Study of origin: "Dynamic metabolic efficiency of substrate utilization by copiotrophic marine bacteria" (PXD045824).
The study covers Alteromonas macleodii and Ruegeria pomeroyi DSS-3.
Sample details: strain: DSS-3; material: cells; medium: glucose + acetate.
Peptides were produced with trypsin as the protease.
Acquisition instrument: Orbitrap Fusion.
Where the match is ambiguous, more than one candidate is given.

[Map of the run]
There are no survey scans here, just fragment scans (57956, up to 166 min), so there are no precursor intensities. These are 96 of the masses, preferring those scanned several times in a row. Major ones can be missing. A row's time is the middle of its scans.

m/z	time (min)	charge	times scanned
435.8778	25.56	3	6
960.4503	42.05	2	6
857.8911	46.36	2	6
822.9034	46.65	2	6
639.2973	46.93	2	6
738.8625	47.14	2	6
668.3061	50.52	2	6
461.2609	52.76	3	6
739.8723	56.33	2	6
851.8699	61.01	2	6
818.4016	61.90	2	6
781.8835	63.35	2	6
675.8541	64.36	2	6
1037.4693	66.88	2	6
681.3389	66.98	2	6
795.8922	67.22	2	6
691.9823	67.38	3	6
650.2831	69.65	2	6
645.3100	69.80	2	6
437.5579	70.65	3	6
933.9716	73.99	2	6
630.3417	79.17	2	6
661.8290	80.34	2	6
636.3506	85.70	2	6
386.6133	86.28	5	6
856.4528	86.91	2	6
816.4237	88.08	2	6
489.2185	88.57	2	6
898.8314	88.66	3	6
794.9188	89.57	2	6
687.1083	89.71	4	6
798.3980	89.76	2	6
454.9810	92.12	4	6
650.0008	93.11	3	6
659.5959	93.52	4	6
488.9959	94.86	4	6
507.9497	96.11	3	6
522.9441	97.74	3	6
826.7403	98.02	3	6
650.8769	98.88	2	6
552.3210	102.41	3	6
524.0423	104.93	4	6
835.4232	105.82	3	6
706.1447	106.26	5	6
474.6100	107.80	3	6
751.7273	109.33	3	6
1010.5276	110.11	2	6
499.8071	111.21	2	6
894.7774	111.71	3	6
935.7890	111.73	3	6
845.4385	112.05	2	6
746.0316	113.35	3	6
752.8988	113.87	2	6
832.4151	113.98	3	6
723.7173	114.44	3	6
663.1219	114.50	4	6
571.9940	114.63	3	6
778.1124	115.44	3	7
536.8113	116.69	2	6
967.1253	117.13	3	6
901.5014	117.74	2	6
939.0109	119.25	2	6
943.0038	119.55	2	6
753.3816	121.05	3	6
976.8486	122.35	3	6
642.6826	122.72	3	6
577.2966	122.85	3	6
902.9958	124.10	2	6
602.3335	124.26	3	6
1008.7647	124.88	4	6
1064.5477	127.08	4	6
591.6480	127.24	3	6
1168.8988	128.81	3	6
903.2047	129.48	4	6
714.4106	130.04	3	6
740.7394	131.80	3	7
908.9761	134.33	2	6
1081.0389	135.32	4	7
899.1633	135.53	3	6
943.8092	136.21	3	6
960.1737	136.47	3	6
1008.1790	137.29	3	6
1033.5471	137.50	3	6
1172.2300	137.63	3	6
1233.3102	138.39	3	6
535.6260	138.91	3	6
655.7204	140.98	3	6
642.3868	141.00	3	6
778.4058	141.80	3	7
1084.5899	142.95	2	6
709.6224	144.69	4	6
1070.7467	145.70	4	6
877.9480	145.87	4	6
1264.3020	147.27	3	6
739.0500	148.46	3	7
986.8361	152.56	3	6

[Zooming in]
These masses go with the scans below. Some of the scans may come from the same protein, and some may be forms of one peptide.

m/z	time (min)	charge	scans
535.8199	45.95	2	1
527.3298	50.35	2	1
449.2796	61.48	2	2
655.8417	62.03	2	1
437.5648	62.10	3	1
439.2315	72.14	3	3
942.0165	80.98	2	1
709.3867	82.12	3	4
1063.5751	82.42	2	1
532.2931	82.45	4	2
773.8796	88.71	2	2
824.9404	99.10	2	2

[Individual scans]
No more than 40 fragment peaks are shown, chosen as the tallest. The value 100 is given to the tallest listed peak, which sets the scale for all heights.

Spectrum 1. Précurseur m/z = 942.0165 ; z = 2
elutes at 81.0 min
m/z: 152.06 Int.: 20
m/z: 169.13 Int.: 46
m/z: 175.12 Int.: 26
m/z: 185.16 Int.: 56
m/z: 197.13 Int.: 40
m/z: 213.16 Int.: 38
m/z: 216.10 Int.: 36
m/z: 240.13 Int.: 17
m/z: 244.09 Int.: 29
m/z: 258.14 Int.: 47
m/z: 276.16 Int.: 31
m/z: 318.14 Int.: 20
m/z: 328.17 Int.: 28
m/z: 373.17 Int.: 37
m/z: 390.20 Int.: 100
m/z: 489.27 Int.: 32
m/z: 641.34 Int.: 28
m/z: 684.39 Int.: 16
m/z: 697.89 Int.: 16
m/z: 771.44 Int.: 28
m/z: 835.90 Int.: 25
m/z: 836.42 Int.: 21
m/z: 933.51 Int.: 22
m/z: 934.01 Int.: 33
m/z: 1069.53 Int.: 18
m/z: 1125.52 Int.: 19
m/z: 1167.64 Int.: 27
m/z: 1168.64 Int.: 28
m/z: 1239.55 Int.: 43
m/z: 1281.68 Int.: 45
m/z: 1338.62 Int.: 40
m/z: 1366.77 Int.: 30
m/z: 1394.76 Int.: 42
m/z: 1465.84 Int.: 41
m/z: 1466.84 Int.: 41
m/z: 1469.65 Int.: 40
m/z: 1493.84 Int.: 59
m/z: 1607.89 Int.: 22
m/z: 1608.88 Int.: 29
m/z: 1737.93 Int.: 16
Peak identities:
ion	m/z
y2 +EK	276.16
y3 +N	390.20
y4 +V	489.27
y12²⁺	684.39
b2 +LV	213.16
b7	771.44
b11	1167.64
b12 +N	1281.68
b12²⁺	641.34
b13 +L	1394.76
b13²⁺	697.89
b14 +V	1493.84
b15 +N	1607.89
y2-H2O	258.14
y3-NH3	373.17
a2	185.16
a13	1366.77
a14	1465.84
int(EN-CO)	216.10
int(EN)	244.09
b11 iso1	1168.64
a14 iso1	1466.84
b15 iso1	1608.88
Top hit: LVSSEVRPAVENLVNEK - 99%

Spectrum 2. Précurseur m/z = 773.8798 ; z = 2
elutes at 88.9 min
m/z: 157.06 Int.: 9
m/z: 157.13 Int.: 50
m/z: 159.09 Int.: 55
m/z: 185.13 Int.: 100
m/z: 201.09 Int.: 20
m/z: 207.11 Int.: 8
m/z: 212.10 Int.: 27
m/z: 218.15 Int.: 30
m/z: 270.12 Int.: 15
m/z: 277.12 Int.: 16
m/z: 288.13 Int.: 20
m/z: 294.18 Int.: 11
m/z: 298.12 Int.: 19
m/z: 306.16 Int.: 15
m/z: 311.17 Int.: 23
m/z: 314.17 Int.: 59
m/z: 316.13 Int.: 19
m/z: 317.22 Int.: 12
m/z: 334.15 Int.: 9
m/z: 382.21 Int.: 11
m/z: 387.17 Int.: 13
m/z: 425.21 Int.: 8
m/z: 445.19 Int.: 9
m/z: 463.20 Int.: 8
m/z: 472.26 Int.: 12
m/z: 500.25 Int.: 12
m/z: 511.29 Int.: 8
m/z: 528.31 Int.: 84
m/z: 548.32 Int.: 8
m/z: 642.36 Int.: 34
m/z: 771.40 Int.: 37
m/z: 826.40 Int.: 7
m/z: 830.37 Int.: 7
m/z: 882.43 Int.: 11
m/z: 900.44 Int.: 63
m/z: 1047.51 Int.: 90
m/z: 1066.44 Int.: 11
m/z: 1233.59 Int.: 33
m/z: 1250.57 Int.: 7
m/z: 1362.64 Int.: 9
Peak identities:
ion	m/z
y2 +AK	218.15
y3 +V	317.22
y5 +PN	528.31
y6 +N	642.36
y7 +E	771.40
y8 +E	900.44
y9 +F	1047.51
y10 +W	1233.59
y11 +E	1362.64
b2 +LA	185.13
b3 +E	314.17
b4 +W	500.25
y5-NH3	511.29
y8-H2O	882.43
a2	157.13
a4	472.26
int(AE)	201.09
int(NP)	212.10
int(FE)	277.12
int(EW-CO)	288.13
int(EW-H2O)	298.12
int(WF-CO)	306.16
int(PNV)	311.17
int(EW)	316.13
int(WF)	334.15
int(PNVA)	382.21
int(AEW)	387.17
int(NPNV)	425.21
int(EWF-H2O)	445.19
int(EWF)	463.20
W immonium	159.09
Top hit: LAEWFEENPNVAK - 99%

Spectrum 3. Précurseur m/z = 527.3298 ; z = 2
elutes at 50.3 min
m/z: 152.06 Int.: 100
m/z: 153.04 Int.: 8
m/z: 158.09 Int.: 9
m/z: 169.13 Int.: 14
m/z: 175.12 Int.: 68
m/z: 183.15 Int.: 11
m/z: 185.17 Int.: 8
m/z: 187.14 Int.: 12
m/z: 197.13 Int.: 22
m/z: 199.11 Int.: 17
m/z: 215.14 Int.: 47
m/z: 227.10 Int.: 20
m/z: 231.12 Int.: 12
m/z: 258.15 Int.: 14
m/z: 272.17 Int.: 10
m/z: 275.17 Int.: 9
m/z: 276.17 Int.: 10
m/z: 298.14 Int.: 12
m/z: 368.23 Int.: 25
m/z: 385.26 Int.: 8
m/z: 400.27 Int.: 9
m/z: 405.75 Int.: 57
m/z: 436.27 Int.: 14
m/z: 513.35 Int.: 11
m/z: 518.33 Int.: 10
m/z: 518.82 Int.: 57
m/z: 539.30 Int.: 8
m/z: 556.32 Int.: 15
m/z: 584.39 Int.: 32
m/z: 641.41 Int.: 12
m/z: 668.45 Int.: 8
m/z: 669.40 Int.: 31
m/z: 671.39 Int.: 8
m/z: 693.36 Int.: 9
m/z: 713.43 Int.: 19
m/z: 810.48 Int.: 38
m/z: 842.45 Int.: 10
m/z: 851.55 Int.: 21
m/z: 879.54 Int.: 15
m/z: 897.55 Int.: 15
Peak identities:
ion	m/z
y1 +R	175.12
y3 +PL	385.26
y6 +AVL	668.45
y8 +TQ	897.55
b5	556.32
b6 +L	669.40
b8 +PL	879.54
y1-NH3	158.09
y3-NH3	368.23
b5-NH3	539.30
a6	641.41
a8	851.55
precursor-H2O²⁺	518.33
precursor-NH3²⁺	518.82
Top hit: RTQAVLPLR - 99%

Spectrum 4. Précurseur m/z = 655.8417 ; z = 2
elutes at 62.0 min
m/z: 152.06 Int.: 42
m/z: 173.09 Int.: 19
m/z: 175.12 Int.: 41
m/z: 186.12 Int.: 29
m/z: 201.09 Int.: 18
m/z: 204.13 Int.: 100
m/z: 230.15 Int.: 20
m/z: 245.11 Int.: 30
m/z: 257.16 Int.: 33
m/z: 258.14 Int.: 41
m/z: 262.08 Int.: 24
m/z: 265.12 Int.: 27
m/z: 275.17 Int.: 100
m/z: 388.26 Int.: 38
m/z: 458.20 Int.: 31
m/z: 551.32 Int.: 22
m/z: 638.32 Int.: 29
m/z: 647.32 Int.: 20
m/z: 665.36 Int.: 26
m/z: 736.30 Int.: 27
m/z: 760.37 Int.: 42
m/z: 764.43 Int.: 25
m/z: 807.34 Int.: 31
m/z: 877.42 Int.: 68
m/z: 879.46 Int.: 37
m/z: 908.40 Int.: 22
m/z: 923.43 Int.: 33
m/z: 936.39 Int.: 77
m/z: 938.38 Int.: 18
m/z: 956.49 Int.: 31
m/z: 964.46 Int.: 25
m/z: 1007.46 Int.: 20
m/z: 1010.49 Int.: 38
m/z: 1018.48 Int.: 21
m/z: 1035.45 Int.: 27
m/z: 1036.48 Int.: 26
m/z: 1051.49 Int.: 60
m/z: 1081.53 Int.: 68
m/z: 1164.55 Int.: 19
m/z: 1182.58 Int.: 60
Peak identities:
ion	m/z
y2 +GK	204.13
y3 +A	275.17
y4 +L	388.26
y5 +Y	551.32
y6 +N	665.36
y7 +V	764.43
y8 +D	879.46
y9 +M	1010.49
y10 +A	1081.53
y11 +T	1182.58
b2 +KT	230.15
b7	760.37
b8 +Y	923.43
y2-H2O	186.12
y3-H2O	257.16
y3-NH3	258.14
precursor-NH3²⁺	647.32
int(TA)	173.09
Top hit: KTAMDVNYLAGK - 99%

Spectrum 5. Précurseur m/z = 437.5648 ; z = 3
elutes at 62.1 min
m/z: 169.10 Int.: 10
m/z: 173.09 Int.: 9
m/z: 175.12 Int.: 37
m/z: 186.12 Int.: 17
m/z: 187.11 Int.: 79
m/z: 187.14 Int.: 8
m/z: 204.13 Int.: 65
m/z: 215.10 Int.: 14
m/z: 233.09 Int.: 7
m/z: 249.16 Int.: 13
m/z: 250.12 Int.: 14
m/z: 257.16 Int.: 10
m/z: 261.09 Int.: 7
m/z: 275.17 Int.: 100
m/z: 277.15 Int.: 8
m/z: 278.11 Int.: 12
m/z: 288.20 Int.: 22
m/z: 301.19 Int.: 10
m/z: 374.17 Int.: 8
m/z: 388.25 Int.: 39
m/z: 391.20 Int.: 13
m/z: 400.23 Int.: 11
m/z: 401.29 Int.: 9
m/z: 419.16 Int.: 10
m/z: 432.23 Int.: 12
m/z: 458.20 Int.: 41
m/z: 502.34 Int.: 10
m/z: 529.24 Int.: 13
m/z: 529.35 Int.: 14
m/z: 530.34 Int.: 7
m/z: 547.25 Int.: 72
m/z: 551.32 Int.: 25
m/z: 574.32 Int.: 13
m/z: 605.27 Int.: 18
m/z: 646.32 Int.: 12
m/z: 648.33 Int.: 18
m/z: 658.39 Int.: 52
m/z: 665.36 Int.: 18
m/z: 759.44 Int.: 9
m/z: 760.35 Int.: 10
Same neutral mass as scan 4, in a different charge state and at about the same time. Recurring here: that scan's y2, y3, y4, y5 and y6.
Peak identities:
ion	m/z
y2 +GK	204.13
y3 +A	275.17
y4 +L	388.25
y5 +Y	551.32
y6 +N	665.36
b3 +KTA	301.19
b4 +M	432.23
b5 +D	547.25
b6 +V	646.32
y2-H2O	186.12
y2-NH3	187.11
y3-H2O	257.16
y6-NH3	648.33
b5-H2O	529.24
int(TA)	173.09
int(DV)	215.10
int(YL-CO)	249.16
int(NY-CO)	250.12
int(YL)	277.15
int(NY)	278.11
int(NYL)	391.20
int(TAMD)	419.16
Top hit: KTAMDVNYLAGK - 99%

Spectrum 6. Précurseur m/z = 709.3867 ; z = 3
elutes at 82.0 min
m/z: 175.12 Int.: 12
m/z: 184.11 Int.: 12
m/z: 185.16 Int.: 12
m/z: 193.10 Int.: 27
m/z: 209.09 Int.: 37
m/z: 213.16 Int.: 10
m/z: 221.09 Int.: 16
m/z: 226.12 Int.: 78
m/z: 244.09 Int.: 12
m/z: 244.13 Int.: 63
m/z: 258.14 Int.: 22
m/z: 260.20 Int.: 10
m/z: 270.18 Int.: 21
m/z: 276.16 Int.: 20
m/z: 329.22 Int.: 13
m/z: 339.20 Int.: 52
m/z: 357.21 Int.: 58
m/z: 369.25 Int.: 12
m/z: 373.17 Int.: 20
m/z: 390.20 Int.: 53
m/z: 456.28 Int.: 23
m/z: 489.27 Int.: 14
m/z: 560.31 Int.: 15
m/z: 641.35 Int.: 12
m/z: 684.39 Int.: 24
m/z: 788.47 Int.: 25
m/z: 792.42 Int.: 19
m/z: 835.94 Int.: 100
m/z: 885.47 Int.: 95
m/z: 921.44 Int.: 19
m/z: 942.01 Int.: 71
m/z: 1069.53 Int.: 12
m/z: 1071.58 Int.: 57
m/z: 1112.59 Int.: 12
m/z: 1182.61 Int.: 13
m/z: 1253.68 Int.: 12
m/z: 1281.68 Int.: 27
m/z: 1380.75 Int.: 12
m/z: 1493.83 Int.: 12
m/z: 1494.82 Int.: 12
Against scan 1, the neutral mass is about 243.12 Da heavier. Shared peaks include scan 1's y2, y3, y4 and y12²⁺. Moved by the same mass: that scan's b2 to 456.28 (b4 here).
Peak identities:
ion	m/z
y2 +EK	276.16
y3 +N	390.20
y4 +V	489.27
y10	1112.59
y12²⁺ +VR	684.39
y14²⁺ +SE	792.42
y15²⁺ +S	835.94
y16²⁺ +V	885.47
y17²⁺ +L	942.01
b2 +DK	244.13
b3 +L	357.21
b4 +V	456.28
y2-H2O	258.14
y3-NH3	373.17
b2-H2O	226.12
b3-H2O	339.20
a3	329.22
int(LV-CO)	185.16
int(LV)	213.16
int(EN)	244.09
Top hit: DKLVSSEVRPAVENLVNEK - 99%

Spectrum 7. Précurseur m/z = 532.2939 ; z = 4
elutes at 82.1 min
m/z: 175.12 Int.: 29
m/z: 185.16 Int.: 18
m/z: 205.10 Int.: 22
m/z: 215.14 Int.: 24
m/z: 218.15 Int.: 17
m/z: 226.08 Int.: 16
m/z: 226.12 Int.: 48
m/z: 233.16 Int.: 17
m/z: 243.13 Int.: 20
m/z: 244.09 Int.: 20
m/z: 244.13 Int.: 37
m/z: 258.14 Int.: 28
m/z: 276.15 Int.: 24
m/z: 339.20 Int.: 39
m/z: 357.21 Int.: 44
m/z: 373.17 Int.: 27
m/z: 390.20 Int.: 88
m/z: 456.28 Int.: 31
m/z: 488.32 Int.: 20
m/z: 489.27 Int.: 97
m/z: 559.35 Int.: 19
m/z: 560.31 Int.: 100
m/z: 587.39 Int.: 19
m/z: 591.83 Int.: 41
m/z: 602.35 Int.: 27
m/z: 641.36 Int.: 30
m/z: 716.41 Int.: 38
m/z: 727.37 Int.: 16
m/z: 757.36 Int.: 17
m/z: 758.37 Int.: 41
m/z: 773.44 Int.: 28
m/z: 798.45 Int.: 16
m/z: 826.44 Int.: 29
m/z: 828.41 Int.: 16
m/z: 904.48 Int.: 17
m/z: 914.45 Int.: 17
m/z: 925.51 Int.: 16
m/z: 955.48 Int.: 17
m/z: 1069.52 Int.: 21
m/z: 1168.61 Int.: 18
The same neutral mass as scan 6, at another charge and at about the same time. Shared peaks include that scan's b2, b3, b4, y2, y3 and y4.
Peak identities:
ion	m/z
y2 +EK	276.15
y3 +N	390.20
y4 +V	489.27
y5 +L	602.35
b2 +DK	244.13
b3 +L	357.21
b4 +V	456.28
b11²⁺	591.83
b12²⁺ +V	641.36
y2-H2O	258.14
y3-NH3	373.17
y7-NH3	828.41
b2-H2O	226.12
b3-H2O	339.20
int(EN-H2O)	226.08
int(EN)	244.09
Top hit: DKLVSSEVRPAVENLVNEK - 99%

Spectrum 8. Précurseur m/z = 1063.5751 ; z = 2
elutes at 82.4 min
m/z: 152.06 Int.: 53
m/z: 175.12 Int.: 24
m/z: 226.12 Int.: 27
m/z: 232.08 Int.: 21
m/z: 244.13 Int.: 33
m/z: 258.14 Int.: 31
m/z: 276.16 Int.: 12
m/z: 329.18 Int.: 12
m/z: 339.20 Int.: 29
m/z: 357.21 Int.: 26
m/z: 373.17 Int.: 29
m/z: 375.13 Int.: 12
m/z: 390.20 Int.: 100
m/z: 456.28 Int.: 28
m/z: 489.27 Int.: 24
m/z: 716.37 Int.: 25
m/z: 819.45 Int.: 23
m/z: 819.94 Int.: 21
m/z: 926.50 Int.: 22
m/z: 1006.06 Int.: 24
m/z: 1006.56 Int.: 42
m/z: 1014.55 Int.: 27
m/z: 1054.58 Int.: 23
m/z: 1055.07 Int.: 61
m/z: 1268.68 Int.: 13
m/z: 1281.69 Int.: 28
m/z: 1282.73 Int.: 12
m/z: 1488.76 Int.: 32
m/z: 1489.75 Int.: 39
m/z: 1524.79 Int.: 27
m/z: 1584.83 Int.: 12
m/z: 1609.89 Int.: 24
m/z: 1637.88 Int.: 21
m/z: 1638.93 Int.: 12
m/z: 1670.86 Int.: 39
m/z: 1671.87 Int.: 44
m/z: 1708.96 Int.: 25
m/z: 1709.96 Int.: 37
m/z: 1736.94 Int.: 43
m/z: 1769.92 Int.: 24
Same neutral mass as scan 6, in a different charge state and at about the same time. Recurring here: that scan's b2, b3, b4, y2, y3 and y4.
Peak identities:
ion	m/z
y2 +EK	276.16
y3 +N	390.20
y4 +V	489.27
y11	1268.68
y15	1670.86
y16 +V	1769.92
y18²⁺ +KL	1006.06
b2 +DK	244.13
b3 +L	357.21
b4 +V	456.28
b9	1014.55
b12 +PAV	1281.69
b14 +EN	1524.79
b15 +L	1637.88
b15²⁺	819.45
b16 +V	1736.94
y2-H2O	258.14
y3-NH3	373.17
y8-H2O	926.50
b2-H2O	226.12
b3-H2O	339.20
a15	1609.89
a16	1708.96
precursor-H2O²⁺	1054.58
precursor-NH3²⁺	1055.07
y18²⁺ iso1	1006.56
y15 iso1	1671.87
a16 iso1	1709.96
Top hit: DKLVSSEVRPAVENLVNEK - 99%

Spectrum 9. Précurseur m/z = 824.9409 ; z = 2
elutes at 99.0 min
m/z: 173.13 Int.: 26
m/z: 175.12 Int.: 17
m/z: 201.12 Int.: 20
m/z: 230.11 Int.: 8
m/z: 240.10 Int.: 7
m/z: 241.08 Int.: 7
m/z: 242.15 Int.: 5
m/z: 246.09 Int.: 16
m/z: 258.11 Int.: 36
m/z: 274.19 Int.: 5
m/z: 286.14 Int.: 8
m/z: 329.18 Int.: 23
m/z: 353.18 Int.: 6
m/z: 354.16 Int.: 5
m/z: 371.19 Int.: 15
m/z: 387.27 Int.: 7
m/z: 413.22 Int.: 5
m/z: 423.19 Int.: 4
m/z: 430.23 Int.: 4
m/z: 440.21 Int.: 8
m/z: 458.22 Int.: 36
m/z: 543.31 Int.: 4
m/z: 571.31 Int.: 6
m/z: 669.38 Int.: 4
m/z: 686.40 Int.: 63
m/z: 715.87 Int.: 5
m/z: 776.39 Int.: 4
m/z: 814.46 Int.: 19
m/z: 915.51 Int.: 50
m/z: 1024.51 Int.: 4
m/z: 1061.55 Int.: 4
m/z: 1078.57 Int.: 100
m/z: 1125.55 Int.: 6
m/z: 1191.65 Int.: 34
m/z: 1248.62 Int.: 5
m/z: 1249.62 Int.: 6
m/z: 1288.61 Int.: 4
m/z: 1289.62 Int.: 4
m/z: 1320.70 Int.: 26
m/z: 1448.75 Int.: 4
Peak identities:
ion	m/z
y1 +R	175.12
y2 +V	274.19
y3 +L	387.27
y6 +PAM	686.40
y7 +Q	814.46
y8 +T	915.51
y9 +Y	1078.57
y10 +I	1191.65
y11 +E	1320.70
y12 +Q	1448.75
b2 +SL	201.12
b3 +Q	329.18
b4 +E	458.22
b5 +I	571.31
y6-NH3	669.38
y9-NH3	1061.55
y12-H2O²⁺	715.87
b4-H2O	440.21
a2	173.13
a4	430.23
a5	543.31
int(TQ)	230.11
int(QE-H2O)	240.10
int(LQ)	242.15
int(QE)	258.11
int(LQE-H2O)	353.18
int(LQE)	371.19
int(PAML)	413.22
Top hit: SLQEIYTQPAMLVR - 99%

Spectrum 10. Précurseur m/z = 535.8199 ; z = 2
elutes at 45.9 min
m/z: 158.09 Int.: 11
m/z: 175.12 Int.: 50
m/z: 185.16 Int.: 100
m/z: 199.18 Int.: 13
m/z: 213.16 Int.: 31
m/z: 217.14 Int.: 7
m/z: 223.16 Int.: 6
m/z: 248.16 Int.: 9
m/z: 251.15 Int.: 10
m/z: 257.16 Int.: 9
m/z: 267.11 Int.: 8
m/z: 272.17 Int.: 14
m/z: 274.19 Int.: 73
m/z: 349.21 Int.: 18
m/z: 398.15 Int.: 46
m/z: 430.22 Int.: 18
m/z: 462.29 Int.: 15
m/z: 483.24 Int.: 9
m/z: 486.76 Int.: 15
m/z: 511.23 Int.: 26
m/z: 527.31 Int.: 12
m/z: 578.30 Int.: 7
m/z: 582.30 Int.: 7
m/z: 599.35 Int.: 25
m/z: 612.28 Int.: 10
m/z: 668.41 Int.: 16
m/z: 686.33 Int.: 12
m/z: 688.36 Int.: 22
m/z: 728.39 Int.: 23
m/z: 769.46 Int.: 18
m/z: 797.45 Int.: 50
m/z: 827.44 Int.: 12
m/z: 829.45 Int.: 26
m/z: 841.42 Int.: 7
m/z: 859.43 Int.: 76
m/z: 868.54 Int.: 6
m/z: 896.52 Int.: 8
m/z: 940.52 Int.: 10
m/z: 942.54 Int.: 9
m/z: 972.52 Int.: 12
Peak identities:
ion	m/z
y1 +R	175.12
y2 +V	274.19
y6	688.36
b6	668.41
b7 +E	797.45
b8 +V	896.52
y1-NH3	158.09
y2-NH3	257.16
y7-NH3	827.44
y8-NH3	940.52
a2	199.18
a7	769.46
Top hit: ILRGVEEVR - 99%
Further peaks fit a co-eluting peptide: VIMEHITTK, 2+, precursor 536.30. Ions: b2 213.16, y2 248.16, y3 349.21, y4 462.29, y5 599.35, y6 728.39, y7 859.43, y8 972.52

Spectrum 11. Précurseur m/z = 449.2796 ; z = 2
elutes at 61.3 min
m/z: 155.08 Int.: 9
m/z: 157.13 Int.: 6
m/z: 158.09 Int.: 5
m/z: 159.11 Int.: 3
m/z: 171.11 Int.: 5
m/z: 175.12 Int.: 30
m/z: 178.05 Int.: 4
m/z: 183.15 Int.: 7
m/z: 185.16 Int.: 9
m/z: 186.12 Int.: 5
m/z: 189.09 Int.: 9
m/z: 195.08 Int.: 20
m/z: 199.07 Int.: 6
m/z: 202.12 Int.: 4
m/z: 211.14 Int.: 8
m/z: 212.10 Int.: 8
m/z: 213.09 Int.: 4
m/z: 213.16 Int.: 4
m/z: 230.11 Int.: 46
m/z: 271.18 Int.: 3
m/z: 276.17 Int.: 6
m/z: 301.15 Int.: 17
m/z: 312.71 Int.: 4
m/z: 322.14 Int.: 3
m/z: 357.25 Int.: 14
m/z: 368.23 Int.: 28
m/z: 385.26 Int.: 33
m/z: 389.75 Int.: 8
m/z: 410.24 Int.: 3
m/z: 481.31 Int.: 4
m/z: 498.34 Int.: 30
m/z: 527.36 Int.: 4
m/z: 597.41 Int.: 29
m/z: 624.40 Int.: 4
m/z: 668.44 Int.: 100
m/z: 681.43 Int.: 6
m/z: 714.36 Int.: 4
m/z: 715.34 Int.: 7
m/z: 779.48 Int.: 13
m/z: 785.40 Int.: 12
Compared with scan 3, the neutral mass is about 156.10 Da lighter. The peaks in common include that scan's y1, y3 and y6.
Peak identities:
ion	m/z
y1 +R	175.12
y3 +PL	385.26
y4 +L	498.34
y5 +V	597.41
y6 +A	668.44
b2 +TQ	230.11
b3 +A	301.15
y1-NH3	158.09
y2-NH3	271.18
y3-NH3	368.23
y4-NH3	481.31
y7-NH3	779.48
b2-H2O	212.10
b2-NH3	213.09
a2	202.12
int(AV)	171.11
int(LP-CO)	183.15
int(VL-CO)	185.16
int(LP)	211.14
int(VL)	213.16
Top hit: TQAVLPLR - 99%

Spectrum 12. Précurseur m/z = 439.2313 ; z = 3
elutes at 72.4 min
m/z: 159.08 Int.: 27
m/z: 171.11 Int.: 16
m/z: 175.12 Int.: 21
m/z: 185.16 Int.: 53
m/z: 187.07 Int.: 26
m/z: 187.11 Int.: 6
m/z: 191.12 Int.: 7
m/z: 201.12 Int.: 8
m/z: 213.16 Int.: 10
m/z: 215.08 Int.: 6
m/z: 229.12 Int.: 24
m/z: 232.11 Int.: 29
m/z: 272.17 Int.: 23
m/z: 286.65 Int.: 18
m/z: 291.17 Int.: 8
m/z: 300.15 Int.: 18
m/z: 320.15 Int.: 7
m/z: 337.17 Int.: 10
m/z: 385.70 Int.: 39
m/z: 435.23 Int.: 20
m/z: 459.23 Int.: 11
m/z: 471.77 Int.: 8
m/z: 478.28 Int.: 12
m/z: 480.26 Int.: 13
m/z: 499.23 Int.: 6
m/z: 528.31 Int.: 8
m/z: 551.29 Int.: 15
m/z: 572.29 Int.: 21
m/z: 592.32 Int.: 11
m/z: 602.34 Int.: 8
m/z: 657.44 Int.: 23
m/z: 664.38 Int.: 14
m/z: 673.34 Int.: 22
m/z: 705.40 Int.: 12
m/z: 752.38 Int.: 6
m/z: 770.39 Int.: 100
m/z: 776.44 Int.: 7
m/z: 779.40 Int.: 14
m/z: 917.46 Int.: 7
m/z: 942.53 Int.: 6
Peak identities:
ion	m/z
y1 +R	175.12
y2 +P	272.17
y3 +Y	435.23
y4 +H	572.29
y4²⁺	286.65
y5 +T	673.34
y5²⁺	337.17
y6 +P	770.39
y6²⁺	385.70
y7 +F	917.46
y7²⁺	459.23
b2 +VL	213.16
y6-H2O	752.38
a2	185.16
int(DA-CO)	159.08
int(DA)	187.07
int(LD-CO)	201.12
int(LD)	229.12
int(LDA)	300.15
int(PTHY)	499.23
Top hit: VLDAFPTHYPR - 99%

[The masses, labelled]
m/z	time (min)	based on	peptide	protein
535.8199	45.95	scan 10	ILRGVEEVR	gyrB
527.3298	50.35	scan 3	RTQAVLPLR	gyrB
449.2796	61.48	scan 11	TQAVLPLR	gyrB
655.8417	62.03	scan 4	KTAMDVNYLAGK	gyrB
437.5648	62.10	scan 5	KTAMDVNYLAGK	gyrB
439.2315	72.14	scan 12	VLDAFPTHYPR	gyrB
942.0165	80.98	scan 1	LVSSEVRPAVENLVNEK	gyrB
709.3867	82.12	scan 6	DKLVSSEVRPAVENLVNEK	gyrB
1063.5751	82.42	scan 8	DKLVSSEVRPAVENLVNEK	gyrB
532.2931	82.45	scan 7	DKLVSSEVRPAVENLVNEK	gyrB
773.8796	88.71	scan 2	LAEWFEENPNVAK	gyrB
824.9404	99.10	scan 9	SLQEIYTQPAMLVR	gyrB

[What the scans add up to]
- Scans 1, 2, 3, 4, 5, 6, 7, 8, 9, 10, 11 and 12: 9 peptides of DNA gyrase subunit B (gyrB, Q5LWU8). These scans cover residues 346-377, 403-414, 447-455, 600-610, 668-676 and 697-710 of its 805 residues.